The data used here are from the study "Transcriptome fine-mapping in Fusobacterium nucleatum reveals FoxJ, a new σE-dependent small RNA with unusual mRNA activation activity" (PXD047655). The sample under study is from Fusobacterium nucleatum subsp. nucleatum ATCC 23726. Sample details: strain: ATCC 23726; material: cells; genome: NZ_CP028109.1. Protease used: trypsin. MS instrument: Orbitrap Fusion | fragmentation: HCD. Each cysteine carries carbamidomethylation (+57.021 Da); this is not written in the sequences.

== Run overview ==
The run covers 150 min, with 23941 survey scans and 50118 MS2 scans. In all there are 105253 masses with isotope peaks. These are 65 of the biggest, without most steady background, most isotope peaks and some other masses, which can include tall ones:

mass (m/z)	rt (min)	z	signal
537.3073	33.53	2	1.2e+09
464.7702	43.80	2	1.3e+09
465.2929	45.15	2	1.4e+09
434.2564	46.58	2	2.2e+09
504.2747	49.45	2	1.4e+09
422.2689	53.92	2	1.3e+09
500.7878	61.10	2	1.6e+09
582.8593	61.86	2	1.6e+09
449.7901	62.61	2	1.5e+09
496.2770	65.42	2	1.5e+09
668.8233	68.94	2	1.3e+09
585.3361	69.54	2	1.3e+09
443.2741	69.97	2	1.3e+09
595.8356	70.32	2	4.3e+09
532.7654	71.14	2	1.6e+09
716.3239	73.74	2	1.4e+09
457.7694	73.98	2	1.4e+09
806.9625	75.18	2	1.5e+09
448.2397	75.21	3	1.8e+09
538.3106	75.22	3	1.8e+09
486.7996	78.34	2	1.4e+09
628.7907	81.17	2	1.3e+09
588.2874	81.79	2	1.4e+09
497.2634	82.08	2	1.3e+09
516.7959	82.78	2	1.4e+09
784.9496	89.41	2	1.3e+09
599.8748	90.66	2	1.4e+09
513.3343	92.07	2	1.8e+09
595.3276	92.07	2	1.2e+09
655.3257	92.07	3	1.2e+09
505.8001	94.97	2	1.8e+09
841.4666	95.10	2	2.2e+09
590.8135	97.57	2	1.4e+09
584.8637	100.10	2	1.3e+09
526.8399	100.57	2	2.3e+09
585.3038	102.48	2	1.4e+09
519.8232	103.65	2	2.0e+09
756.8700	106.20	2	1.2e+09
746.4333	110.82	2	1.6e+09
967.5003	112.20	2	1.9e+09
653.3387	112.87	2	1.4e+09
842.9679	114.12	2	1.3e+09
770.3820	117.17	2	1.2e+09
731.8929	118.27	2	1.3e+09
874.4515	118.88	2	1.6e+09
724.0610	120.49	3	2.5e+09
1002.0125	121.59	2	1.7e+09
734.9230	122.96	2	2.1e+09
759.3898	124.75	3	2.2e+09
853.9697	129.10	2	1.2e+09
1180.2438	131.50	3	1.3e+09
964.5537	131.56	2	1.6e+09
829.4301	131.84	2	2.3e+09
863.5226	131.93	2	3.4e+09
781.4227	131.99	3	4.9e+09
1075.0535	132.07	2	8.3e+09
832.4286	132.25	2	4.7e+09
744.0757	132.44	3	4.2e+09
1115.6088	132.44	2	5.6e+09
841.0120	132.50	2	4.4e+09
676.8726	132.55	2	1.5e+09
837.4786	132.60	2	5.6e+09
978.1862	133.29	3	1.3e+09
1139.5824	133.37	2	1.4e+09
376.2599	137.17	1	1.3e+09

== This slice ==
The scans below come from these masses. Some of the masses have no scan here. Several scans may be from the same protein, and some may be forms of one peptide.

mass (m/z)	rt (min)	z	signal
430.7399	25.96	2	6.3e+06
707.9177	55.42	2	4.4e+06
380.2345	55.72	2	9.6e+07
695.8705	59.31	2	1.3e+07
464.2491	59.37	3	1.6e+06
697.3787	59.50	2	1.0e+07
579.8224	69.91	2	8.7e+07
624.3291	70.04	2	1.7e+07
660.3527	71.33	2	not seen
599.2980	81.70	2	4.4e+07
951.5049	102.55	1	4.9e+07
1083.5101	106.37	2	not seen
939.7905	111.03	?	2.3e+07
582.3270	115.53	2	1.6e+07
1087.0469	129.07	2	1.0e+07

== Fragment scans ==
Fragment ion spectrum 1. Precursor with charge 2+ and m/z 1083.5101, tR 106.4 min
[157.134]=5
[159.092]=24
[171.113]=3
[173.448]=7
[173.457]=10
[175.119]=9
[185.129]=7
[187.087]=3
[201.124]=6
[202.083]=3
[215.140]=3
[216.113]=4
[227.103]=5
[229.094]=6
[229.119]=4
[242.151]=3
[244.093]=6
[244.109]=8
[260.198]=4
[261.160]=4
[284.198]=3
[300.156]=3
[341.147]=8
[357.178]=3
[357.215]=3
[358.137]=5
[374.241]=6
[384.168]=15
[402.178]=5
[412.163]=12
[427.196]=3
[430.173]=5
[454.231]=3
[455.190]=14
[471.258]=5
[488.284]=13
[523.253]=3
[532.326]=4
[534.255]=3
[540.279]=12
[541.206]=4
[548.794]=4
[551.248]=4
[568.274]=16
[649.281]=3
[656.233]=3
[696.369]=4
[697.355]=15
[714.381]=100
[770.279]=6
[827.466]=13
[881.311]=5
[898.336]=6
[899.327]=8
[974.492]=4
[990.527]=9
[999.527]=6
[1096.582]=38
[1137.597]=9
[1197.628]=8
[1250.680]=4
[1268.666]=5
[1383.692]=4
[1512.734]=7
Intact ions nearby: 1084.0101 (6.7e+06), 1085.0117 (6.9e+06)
Peak labels:
m/z 260.198: y2 +LK
m/z 374.241: y3 +N
m/z 488.284: y4 +N
m/z 714.381: y6 +PE
m/z 827.466: y7 +I
m/z 990.527: y8 +Y
m/z 1137.597: y9 +F
m/z 1250.680: y10 +L
m/z 244.093: b3 +EGG
m/z 430.173: b4 +W
m/z 357.215: y3-NH3
m/z 471.258: y4-NH3
m/z 696.369: y6-H2O
m/z 697.355: y6-NH3
m/z 412.163: b4-H2O
m/z 541.206: b5-H2O
m/z 656.233: b6-NH3
m/z 770.279: b7-NH3
m/z 898.336: b8-H2O
m/z 899.327: b8-NH3
m/z 402.178: a4
m/z 216.113: GW-CO internal
m/z 227.103: PE internal
m/z 229.094: NN internal
m/z 244.109: GW internal
m/z 261.160: LF internal
m/z 341.147: PEN internal
m/z 357.178: NEL internal
m/z 358.137: ENN internal
m/z 454.231: IPEN internal
m/z 455.190: PENN internal
m/z 568.274: PENNL internal
m/z 159.092: imm. W
Matches:
1) EGGWENNELFYIPENNLK	99%
Protein: Tetratricopeptide repeat protein (HMPREF0397_1322, D5RDN7)

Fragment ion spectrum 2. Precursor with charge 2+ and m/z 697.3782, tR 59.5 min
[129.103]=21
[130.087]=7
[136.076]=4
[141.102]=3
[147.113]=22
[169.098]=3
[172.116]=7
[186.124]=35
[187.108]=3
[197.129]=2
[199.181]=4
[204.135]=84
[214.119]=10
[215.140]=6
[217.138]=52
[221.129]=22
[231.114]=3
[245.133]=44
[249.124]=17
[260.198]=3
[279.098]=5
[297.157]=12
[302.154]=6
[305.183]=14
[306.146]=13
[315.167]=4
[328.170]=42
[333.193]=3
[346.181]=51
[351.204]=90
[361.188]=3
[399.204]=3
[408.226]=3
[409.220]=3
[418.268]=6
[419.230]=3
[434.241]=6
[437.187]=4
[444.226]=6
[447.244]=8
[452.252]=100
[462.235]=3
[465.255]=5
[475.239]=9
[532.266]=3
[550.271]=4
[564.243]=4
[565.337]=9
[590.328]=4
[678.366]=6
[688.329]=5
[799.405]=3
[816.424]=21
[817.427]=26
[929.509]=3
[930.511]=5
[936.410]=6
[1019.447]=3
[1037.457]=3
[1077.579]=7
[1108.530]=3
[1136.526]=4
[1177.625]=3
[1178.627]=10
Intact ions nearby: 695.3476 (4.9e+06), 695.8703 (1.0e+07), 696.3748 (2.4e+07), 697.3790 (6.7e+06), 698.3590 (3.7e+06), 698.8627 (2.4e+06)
Peak labels:
m/z 147.113: y1 +K
m/z 590.328: y5
m/z 816.424: y7 +PE
m/z 929.509: y8 +I
m/z 465.255: y8(2+)
m/z 1177.625: y10 +TF
m/z 214.119: b2 +NV
m/z 315.167: b3 +T
m/z 462.235: b4 +F
m/z 129.103: y1-H2O
m/z 130.087: y1-NH3
m/z 799.405: y7-NH3
m/z 297.157: b3-H2O
m/z 444.226: b4-H2O
m/z 186.124: a2
m/z 434.241: a4
m/z 817.427: y7 iso1
m/z 930.511: y8 iso1
m/z 1178.627: y10 iso1
Matches:
1) NVTFIPETRGEK isolated at M+3	80%
2) another sequence or form	20%
Protein: Phosphoglycerate kinase (pgk, Q8RFN7), if the peptide is right

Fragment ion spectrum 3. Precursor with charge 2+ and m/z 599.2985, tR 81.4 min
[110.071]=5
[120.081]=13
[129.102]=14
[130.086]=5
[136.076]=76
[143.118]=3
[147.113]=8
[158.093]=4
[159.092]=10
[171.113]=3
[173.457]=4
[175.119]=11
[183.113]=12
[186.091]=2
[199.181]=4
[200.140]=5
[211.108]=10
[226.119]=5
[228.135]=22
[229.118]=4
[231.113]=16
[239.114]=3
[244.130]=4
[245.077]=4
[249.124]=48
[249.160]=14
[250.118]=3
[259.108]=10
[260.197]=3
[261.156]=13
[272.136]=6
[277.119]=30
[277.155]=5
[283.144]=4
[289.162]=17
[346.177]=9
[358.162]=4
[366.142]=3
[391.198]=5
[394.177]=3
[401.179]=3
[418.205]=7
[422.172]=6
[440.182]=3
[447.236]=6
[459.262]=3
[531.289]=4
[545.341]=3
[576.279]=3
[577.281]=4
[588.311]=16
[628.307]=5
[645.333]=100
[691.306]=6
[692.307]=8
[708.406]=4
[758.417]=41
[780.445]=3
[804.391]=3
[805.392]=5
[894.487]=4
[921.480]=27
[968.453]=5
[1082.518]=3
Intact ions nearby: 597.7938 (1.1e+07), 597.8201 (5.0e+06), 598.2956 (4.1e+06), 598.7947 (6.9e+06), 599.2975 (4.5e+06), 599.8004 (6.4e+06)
Peak labels:
m/z 175.119: y1 +R
m/z 289.162: y2 +N
m/z 418.205: y3 +E
m/z 531.289: y4 +I
m/z 588.311: y5 +G
m/z 645.333: y6 +G
m/z 758.417: y7 +L
m/z 921.480: y8 +Y
m/z 277.119: b2 +EF
m/z 440.182: b3 +Y
m/z 158.093: y1-NH3
m/z 272.136: y2-NH3
m/z 401.179: y3-NH3
m/z 628.307: y6-NH3
m/z 259.108: b2-H2O
m/z 422.172: b3-H2O
m/z 249.124: a2
m/z 143.118: LG-CO internal
m/z 171.113: LG internal
m/z 249.160: YL-CO internal
m/z 277.155: YL internal
m/z 120.081: imm. F
m/z 136.076: imm. Y
Matches:
1) EFYLGGIENR	99%
Protein: Tetratricopeptide repeat protein (HMPREF0397_1322, D5RDN7)
Another precursor seems to contribute: LNYLDEWNK [z=2] - y1 147.113, b2 228.135, y2 261.156, b3 391.198, y3 447.236, y4 576.279, y5 691.306, y6 804.391

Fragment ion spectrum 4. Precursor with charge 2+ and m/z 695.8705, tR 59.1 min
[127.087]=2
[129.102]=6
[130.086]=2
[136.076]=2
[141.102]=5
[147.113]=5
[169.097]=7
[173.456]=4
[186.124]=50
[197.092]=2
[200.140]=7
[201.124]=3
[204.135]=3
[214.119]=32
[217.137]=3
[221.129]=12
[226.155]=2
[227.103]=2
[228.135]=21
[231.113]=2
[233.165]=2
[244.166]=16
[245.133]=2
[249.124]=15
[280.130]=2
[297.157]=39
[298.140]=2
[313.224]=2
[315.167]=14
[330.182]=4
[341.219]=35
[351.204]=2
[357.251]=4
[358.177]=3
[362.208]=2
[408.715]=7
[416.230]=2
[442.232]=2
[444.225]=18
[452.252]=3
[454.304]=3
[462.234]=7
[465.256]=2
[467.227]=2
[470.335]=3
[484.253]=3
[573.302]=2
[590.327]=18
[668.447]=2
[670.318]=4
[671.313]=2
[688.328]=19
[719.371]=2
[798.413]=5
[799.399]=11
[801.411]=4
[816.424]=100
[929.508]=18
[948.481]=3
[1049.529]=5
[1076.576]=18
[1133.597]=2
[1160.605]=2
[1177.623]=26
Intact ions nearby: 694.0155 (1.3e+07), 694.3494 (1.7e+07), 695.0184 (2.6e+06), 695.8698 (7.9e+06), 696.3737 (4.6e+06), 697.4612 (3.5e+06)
Peak labels:
m/z 147.113: y1 +K
m/z 590.327: y5
m/z 719.371: y6 +E
m/z 816.424: y7 +P
m/z 408.715: y7(2+)
m/z 929.508: y8 +I
m/z 465.256: y8(2+)
m/z 1076.576: y9 +F
m/z 1177.623: y10 +T
m/z 214.119: b2 +NV
m/z 315.167: b3 +T
m/z 462.234: b4 +F
m/z 801.411: b7 +IPE
m/z 129.102: y1-H2O
m/z 130.086: y1-NH3
m/z 573.302: y5-NH3
m/z 798.413: y7-H2O
m/z 799.399: y7-NH3
m/z 1160.605: y10-NH3
m/z 197.092: b2-NH3
m/z 297.157: b3-H2O
m/z 298.140: b3-NH3
m/z 444.225: b4-H2O
m/z 186.124: a2
m/z 201.124: VT internal
m/z 221.129: TF-CO internal
m/z 227.103: PE internal
m/z 231.113: TF-H2O internal
m/z 249.124: TF internal
m/z 362.208: TFI internal
m/z 484.253: PETR internal
m/z 670.318: PETRGE internal
Matches:
1) NVTFIPETRGEK	99%
Protein: Phosphoglycerate kinase (pgk, Q8RFN7)

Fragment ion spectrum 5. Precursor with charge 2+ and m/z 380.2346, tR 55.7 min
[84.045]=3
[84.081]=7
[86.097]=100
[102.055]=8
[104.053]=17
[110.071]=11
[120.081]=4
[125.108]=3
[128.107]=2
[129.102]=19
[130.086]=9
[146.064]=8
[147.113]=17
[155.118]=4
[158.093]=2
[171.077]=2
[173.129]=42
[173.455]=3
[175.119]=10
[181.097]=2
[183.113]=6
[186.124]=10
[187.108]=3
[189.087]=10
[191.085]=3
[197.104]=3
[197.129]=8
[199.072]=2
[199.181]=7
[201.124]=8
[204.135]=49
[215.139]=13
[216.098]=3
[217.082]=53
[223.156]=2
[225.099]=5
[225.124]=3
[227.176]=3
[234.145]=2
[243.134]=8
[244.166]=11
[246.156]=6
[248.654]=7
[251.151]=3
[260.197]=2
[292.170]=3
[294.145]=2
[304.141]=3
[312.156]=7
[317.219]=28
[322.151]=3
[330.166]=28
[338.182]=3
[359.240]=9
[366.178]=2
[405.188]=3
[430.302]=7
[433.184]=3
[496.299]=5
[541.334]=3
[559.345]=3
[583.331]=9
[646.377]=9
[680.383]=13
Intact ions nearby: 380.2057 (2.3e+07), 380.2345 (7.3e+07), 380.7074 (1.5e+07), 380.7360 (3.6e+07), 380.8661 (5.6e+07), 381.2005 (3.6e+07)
Peak labels:
m/z 147.113: y1 +K
m/z 204.135: y2 +G
m/z 317.219: y3 +L
m/z 430.302: y4 +L
m/z 559.345: y5 +E
m/z 646.377: y6 +S
m/z 201.124: b2 +LS
m/z 330.166: b3 +E
m/z 129.102: y1-H2O
m/z 130.086: y1-NH3
m/z 186.124: y2-H2O
m/z 187.108: y2-NH3
m/z 541.334: y5-H2O
m/z 183.113: b2-H2O
m/z 312.156: b3-H2O
m/z 173.129: a2
m/z 189.087: SE-CO internal
m/z 199.072: SE-H2O internal
m/z 199.181: LL-CO internal
m/z 215.139: EL-CO internal
m/z 217.082: SE internal
m/z 225.124: EL-H2O internal
m/z 227.176: LL internal
m/z 243.134: EL internal
m/z 84.045: imm. E-H2O
m/z 84.081: imm. K-NH3
m/z 86.097: imm. L/I
m/z 102.055: imm. E
Matches:
1) LSELLGK	85%
2) ISELIGK	10%
Protein: Phosphoglycerate kinase (pgk, Q8RFN7)
Another precursor seems to contribute: MSLEPSHLAR [z=3] - y1 175.119, y2 246.156, y3 359.240, y4 496.299, y5 583.331, y6 680.383

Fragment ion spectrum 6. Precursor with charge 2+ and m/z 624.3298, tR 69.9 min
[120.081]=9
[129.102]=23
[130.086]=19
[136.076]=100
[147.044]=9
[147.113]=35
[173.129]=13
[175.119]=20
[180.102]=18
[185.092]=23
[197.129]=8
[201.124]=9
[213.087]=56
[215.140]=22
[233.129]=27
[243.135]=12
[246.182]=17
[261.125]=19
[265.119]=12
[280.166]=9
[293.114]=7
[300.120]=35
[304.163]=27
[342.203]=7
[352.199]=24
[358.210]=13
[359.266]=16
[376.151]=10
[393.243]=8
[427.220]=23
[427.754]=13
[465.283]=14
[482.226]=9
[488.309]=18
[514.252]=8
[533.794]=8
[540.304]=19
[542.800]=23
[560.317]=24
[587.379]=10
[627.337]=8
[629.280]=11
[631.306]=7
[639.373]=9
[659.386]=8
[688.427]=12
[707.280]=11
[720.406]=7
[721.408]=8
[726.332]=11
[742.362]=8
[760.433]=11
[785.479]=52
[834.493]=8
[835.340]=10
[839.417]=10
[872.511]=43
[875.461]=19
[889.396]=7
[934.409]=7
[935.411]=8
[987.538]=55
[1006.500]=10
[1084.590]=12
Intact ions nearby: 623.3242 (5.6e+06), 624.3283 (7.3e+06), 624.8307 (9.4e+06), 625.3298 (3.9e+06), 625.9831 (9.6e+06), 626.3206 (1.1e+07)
Peak labels:
m/z 147.113: y1 +K
m/z 246.182: y2 +V
m/z 359.266: y3 +L
m/z 488.309: y4 +E
m/z 587.379: y5 +V
m/z 688.427: y6 +T
m/z 785.479: y7 +P
m/z 393.243: y7(2+)
m/z 872.511: y8 +S
m/z 987.538: y9 +D
m/z 1084.590: y10 +P
m/z 542.800: y10(2+)
m/z 261.125: b2 +YP
m/z 376.151: b3 +D
m/z 889.396: b8
m/z 129.102: y1-H2O
m/z 130.086: y1-NH3
m/z 427.754: y8-H2O(2+)
m/z 533.794: y10-H2O(2+)
m/z 233.129: a2
m/z 173.129: TV-CO internal
m/z 185.092: SP internal
m/z 201.124: TV internal
m/z 213.087: PD internal
m/z 300.120: PDS internal
m/z 342.203: VEL internal
m/z 427.220: PTVE internal
m/z 540.304: PTVEL internal
m/z 639.373: PTVELV internal
m/z 136.076: imm. Y
Matches:
1) YPDSPTVELVK	99%
Protein: Tetratricopeptide repeat protein (HMPREF0397_1322, D5RDN7)
Another precursor seems to contribute: ELMDTVGLSQR [z=2] - y1 175.119, b2 243.135, y5 560.317, y6 659.386, y7 760.433, y8 875.461, y9 1006.500

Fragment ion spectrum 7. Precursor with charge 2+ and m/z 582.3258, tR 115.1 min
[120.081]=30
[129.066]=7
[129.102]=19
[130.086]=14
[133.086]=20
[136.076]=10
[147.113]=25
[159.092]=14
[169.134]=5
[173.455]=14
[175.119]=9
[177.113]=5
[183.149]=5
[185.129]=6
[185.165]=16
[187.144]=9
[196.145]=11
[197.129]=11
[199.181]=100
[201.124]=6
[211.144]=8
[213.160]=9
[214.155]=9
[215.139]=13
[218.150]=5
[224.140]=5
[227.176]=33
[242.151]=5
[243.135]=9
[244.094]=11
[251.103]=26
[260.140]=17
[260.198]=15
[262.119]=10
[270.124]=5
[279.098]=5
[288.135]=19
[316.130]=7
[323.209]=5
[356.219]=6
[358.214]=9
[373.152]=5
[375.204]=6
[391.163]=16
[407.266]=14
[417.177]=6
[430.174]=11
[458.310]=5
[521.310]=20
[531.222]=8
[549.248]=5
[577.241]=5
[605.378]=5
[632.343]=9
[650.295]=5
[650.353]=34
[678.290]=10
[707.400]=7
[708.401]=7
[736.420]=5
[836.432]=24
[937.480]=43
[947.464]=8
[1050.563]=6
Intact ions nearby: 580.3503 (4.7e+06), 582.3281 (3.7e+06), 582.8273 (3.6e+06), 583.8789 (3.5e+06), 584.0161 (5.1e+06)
Peak labels:
m/z 147.113: y1 +K
m/z 260.198: y2 +L
m/z 407.266: y3 +F
m/z 521.310: y4 +N
m/z 650.353: y5 +E
m/z 836.432: y6 +W
m/z 937.480: y7 +T
m/z 1050.563: y8 +L
m/z 227.176: b2 +LL
m/z 129.102: y1-H2O
m/z 130.086: y1-NH3
m/z 632.343: y5-H2O
m/z 199.181: a2
m/z 187.144: LT-CO internal
m/z 197.129: LT-H2O internal
m/z 215.139: LT internal
m/z 244.094: EN internal
m/z 260.140: TW-CO internal
m/z 262.119: NF internal
m/z 270.124: TW-H2O internal
m/z 288.135: TW internal
m/z 316.130: WE internal
m/z 373.152: ENF-H2O internal
m/z 375.204: NFL internal
m/z 391.163: ENF internal
m/z 417.177: TWE internal
m/z 430.174: WEN internal
m/z 531.222: TWEN internal
m/z 577.241: WENF internal
m/z 120.081: imm. F
m/z 159.092: imm. W
Matches:
1) LLTWENFLK	99%
Protein: Tetratricopeptide repeat protein (HMPREF0397_1322, D5RDN7)

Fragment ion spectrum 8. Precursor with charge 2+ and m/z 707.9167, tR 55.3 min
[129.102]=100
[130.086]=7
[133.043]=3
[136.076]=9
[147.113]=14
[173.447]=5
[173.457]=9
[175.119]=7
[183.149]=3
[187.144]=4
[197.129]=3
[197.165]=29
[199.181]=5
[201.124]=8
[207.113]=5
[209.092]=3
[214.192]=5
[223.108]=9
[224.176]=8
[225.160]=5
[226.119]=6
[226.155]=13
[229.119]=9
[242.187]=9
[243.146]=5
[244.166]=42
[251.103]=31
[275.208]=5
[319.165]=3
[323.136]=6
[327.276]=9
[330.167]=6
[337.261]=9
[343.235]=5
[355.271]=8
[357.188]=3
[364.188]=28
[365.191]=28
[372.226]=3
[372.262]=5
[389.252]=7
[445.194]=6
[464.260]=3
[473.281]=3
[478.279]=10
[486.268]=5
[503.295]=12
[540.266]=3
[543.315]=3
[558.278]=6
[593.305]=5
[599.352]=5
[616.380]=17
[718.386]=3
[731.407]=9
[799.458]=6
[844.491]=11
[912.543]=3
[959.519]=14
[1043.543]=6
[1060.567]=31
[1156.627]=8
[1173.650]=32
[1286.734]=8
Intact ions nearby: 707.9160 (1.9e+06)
Peak labels:
m/z 147.113: y1 +K
m/z 275.208: y2 +K
m/z 389.252: y3 +N
m/z 503.295: y4 +N
m/z 616.380: y5 +L
m/z 731.407: y6 +D
m/z 844.491: y7 +L
m/z 959.519: y8 +D
m/z 1060.567: y9 +T
m/z 1173.650: y10 +I
m/z 1286.734: y11 +I
m/z 242.187: b2 +KI
m/z 355.271: b3 +I
m/z 799.458: b7
m/z 912.543: b8 +L
m/z 129.102: y1-H2O
m/z 130.086: y1-NH3
m/z 372.226: y3-NH3
m/z 486.268: y4-NH3
m/z 599.352: y5-NH3
m/z 1043.543: y9-NH3
m/z 1156.627: y10-NH3
m/z 224.176: b2-H2O
m/z 225.160: b2-NH3
m/z 337.261: b3-H2O
m/z 214.192: a2
m/z 327.276: a3
m/z 330.167: ITD internal
m/z 357.188: NNK internal
m/z 445.194: TDLD internal
Matches:
1) KIITDLDLNNKK	50%
2) KLITDLDLNNKK	50%
Protein: Phosphoglycerate kinase (pgk, Q8RFN7)

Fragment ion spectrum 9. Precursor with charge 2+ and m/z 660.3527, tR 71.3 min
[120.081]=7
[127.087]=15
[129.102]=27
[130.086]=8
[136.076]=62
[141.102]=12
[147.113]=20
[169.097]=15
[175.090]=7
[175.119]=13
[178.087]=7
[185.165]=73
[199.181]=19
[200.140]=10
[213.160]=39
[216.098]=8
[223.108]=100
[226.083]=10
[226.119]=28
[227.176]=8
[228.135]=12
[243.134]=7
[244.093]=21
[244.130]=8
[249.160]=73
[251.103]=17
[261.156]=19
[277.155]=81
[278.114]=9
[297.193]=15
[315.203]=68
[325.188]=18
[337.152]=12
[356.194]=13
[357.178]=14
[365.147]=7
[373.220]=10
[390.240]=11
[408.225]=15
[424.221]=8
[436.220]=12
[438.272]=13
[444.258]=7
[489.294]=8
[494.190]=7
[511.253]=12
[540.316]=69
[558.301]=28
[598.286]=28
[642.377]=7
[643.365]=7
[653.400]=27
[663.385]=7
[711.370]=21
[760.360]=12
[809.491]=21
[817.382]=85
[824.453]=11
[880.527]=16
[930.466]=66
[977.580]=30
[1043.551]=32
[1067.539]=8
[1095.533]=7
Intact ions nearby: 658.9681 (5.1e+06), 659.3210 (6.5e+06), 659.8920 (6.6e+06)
Peak labels:
m/z 175.119: y1 +R
m/z 373.220: y3 +PT
m/z 444.258: y4 +A
m/z 558.301: y5 +N
m/z 760.360: y7 +SD
m/z 817.382: y8 +G
m/z 930.466: y9 +L
m/z 1043.551: y10 +I
m/z 277.155: b2 +IY
m/z 390.240: b3 +I
m/z 356.194: y3-NH3
m/z 249.160: a2
m/z 136.076: imm. Y
Matches:
1) IYILGSDNAPTR	99%
Protein: Tetratricopeptide repeat protein (HMPREF0397_1322, D5RDN7)
Another precursor seems to contribute: SYNELLSSYNK [z=2] - y1 147.113, b2 251.103, y2 261.156, b3 365.147, y3 424.221, b4 494.190, y4 511.253, y5 598.286, y6 711.370, y7 824.453, y9 1067.539

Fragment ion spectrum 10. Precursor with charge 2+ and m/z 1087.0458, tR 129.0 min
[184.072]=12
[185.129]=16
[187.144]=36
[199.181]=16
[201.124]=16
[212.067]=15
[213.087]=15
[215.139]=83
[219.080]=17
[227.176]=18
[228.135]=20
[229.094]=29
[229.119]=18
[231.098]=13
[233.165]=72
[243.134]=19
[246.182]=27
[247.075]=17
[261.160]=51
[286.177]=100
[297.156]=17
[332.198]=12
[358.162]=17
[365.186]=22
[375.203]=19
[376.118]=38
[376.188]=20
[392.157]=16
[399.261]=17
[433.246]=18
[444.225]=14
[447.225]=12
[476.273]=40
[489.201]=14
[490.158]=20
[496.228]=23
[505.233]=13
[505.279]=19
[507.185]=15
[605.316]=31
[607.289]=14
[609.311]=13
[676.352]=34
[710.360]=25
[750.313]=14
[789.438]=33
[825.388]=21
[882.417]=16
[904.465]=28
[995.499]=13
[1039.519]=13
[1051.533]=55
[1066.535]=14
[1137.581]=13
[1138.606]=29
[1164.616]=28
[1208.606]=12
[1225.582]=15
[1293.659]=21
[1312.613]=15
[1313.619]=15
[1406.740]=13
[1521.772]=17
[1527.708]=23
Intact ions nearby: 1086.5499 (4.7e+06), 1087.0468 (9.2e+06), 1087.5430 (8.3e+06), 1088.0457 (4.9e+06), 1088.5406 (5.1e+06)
Peak labels:
m/z 246.182: y2 +VK
m/z 476.273: y4 +TE
m/z 605.316: y5 +E
m/z 676.352: y6 +A
m/z 789.438: y7 +L
m/z 904.465: y8 +D
m/z 1051.533: y9 +F
m/z 1164.616: y10 +I
m/z 1293.659: y11 +E
m/z 1406.740: y12 +L
m/z 1521.772: y13 +D
m/z 261.160: b2 +FL
m/z 375.203: b3 +N
m/z 750.313: b6-NH3
m/z 233.165: a2
m/z 358.162: DLE internal
m/z 376.188: IFD internal
m/z 392.157: NNY internal
m/z 447.225: FDLA internal
m/z 505.233: EIFD internal
m/z 507.185: NNYD internal
Matches:
1) FLNNYDLEIFDLAETEVK	90%
Protein: Tetratricopeptide repeat protein (HMPREF0397_1322, D5RDN7)
Another precursor seems to contribute: TLAIFVSQSGETIDTLMSMK [z=2] - b2 215.139, b3 286.177, y3 365.186, b4 399.261, y4 496.228, y5 609.311, y6 710.360, y7 825.388, y9 1039.519, y11 1225.582, y12 1312.613, y14 1527.708

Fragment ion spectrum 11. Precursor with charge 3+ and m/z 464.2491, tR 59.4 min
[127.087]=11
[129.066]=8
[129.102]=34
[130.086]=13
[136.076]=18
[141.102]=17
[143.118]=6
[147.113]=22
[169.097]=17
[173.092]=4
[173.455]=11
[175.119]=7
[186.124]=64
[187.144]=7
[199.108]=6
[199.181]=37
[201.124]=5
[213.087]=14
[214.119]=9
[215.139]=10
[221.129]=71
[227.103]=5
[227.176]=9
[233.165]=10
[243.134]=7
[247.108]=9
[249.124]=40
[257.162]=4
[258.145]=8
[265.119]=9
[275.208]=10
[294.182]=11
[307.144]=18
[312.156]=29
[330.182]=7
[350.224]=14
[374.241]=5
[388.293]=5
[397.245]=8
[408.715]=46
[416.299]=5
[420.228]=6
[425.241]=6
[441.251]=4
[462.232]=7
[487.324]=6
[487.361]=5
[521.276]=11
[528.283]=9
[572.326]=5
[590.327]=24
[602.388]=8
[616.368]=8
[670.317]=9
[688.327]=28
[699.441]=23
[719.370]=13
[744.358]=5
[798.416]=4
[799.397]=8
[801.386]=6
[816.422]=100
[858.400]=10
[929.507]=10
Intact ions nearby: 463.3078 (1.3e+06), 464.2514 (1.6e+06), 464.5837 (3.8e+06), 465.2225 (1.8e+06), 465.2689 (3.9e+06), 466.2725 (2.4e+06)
Same neutral mass as scan 4, at another charge and at about the same time. Shared peaks include scan 4's b2, b4, y1, y5, y6, y7, y7(2+) and y8.
Peak labels:
m/z 147.113: y1 +K
m/z 590.327: y5
m/z 719.370: y6 +E
m/z 816.422: y7 +P
m/z 408.715: y7(2+)
m/z 929.507: y8 +I
m/z 214.119: b2 +NV
m/z 462.232: b4 +TF
m/z 129.102: y1-H2O
m/z 130.086: y1-NH3
m/z 258.145: y2-H2O
m/z 798.416: y7-H2O
m/z 799.397: y7-NH3
m/z 521.276: b9-NH3(2+)
m/z 186.124: a2
m/z 670.317: PETRGE internal
Matches:
1) NVTFIPETRGEK	99%
Protein: Phosphoglycerate kinase (pgk, Q8RFN7)
Another precursor seems to contribute: AGGSESFFK [z=2] - b2 129.066, y2 294.182, y3 441.251, y4 528.283, y6 744.358, y8 858.400

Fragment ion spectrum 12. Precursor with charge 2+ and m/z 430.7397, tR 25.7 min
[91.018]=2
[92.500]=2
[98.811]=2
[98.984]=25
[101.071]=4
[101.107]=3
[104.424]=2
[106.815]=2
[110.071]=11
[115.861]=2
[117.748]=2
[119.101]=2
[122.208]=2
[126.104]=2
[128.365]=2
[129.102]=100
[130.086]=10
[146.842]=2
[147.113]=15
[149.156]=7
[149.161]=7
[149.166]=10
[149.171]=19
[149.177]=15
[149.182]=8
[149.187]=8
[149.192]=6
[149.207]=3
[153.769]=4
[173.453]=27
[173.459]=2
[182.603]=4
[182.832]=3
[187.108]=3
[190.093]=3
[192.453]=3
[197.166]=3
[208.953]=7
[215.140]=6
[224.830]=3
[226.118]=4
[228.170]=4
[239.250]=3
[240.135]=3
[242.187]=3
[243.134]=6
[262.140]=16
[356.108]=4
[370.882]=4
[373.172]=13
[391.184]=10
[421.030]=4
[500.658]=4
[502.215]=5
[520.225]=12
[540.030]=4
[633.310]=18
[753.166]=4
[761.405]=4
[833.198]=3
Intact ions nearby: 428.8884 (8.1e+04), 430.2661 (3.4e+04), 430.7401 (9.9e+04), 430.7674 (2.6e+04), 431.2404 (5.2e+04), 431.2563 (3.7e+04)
Peak labels:
m/z 147.113: y1 +K
m/z 262.140: y2 +D
m/z 391.184: y3 +E
m/z 520.225: y4 +E
m/z 633.310: y5 +I
m/z 761.405: y6 +K
m/z 228.170: b2 +VK
m/z 129.102: y1-H2O
m/z 130.086: y1-NH3
m/z 373.172: y3-H2O
m/z 502.215: y4-H2O
m/z 101.107: imm. K
Matches:
1) VKIEEDK	99%
Protein: Phosphoglycerate kinase (pgk, Q8RFN7)

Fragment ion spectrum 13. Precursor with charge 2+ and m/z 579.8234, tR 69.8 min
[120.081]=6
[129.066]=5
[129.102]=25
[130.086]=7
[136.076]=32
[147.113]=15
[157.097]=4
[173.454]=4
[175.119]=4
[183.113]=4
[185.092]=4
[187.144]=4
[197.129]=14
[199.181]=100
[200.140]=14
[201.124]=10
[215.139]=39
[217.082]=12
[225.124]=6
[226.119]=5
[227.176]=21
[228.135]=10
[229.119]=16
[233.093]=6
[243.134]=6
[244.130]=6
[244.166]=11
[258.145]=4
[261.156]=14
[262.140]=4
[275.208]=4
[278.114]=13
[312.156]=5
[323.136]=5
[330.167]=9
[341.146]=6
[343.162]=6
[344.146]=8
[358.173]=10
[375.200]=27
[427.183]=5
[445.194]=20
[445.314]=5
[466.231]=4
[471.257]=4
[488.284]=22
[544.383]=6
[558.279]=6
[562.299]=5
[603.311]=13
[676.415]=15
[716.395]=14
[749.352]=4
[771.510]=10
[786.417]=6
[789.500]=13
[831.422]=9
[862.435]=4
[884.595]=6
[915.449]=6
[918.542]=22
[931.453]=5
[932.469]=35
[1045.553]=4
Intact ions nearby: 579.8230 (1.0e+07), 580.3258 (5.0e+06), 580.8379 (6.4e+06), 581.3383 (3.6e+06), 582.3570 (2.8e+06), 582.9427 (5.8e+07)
Peak labels:
m/z 147.113: y1 +K
m/z 261.156: y2 +N
m/z 375.200: y3 +N
m/z 488.284: y4 +L
m/z 603.311: y5 +D
m/z 716.395: y6 +L
m/z 831.422: y7 +D
m/z 932.469: y8 +T
m/z 1045.553: y9 +I
m/z 227.176: b2 +II
m/z 129.102: y1-H2O
m/z 130.086: y1-NH3
m/z 244.130: y2-NH3
m/z 358.173: y3-NH3
m/z 471.257: y4-NH3
m/z 915.449: y8-NH3
m/z 199.181: a2
m/z 187.144: IT-CO internal
m/z 197.129: IT-H2O internal
m/z 200.140: LN-CO internal
m/z 201.124: DL-CO internal
m/z 215.139: IT internal
m/z 217.082: TD internal
m/z 228.135: LN internal
m/z 229.119: DL internal
m/z 312.156: ITD-H2O internal
m/z 330.167: ITD internal
m/z 343.162: DLN internal
m/z 344.146: DLD internal
m/z 445.194: TDLD internal
Matches:
1) IITDLDLNNK	50%
2) LITDLDLNNK	50%
Protein: Phosphoglycerate kinase (pgk, Q8RFN7)

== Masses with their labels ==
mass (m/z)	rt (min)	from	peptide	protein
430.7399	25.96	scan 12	VKIEEDK	pgk
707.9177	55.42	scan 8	KIITDLDLNNKK (I or L uncertain)	pgk
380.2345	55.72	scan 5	LSELLGK	pgk
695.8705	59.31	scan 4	NVTFIPETRGEK	pgk
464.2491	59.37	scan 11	NVTFIPETRGEK	pgk
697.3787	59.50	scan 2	NVTFIPETRGEK isolated at M+3 (uncertain)	pgk, if the peptide is right
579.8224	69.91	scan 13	IITDLDLNNK (I or L uncertain)	pgk
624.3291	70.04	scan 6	YPDSPTVELVK	Tetratricopeptide repeat protein (D5RDN7)
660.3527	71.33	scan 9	IYILGSDNAPTR	Tetratricopeptide repeat protein (D5RDN7)
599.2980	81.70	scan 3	EFYLGGIENR	Tetratricopeptide repeat protein (D5RDN7)
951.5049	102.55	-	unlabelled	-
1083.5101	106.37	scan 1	EGGWENNELFYIPENNLK	Tetratricopeptide repeat protein (D5RDN7)
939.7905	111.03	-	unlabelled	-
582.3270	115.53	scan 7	LLTWENFLK	Tetratricopeptide repeat protein (D5RDN7)
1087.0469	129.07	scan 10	FLNNYDLEIFDLAETEVK	Tetratricopeptide repeat protein (D5RDN7)

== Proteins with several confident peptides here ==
- Scans 1, 3, 6, 7, 9 and 10: 6 peptides of Tetratricopeptide repeat protein (HMPREF0397_1322, D5RDN7). These scans cover residues 114-131, 183-191, 212-241, 250-260 and 282-291 of its 539 residues.
- Scans 4, 5, 8, 11, 12 and 13: 5 peptides of Phosphoglycerate kinase (pgk, Q8RFN7). These scans cover residues 3-14, 62-68 and 80-98 of its 398 residues. Scan 2 may belong here too.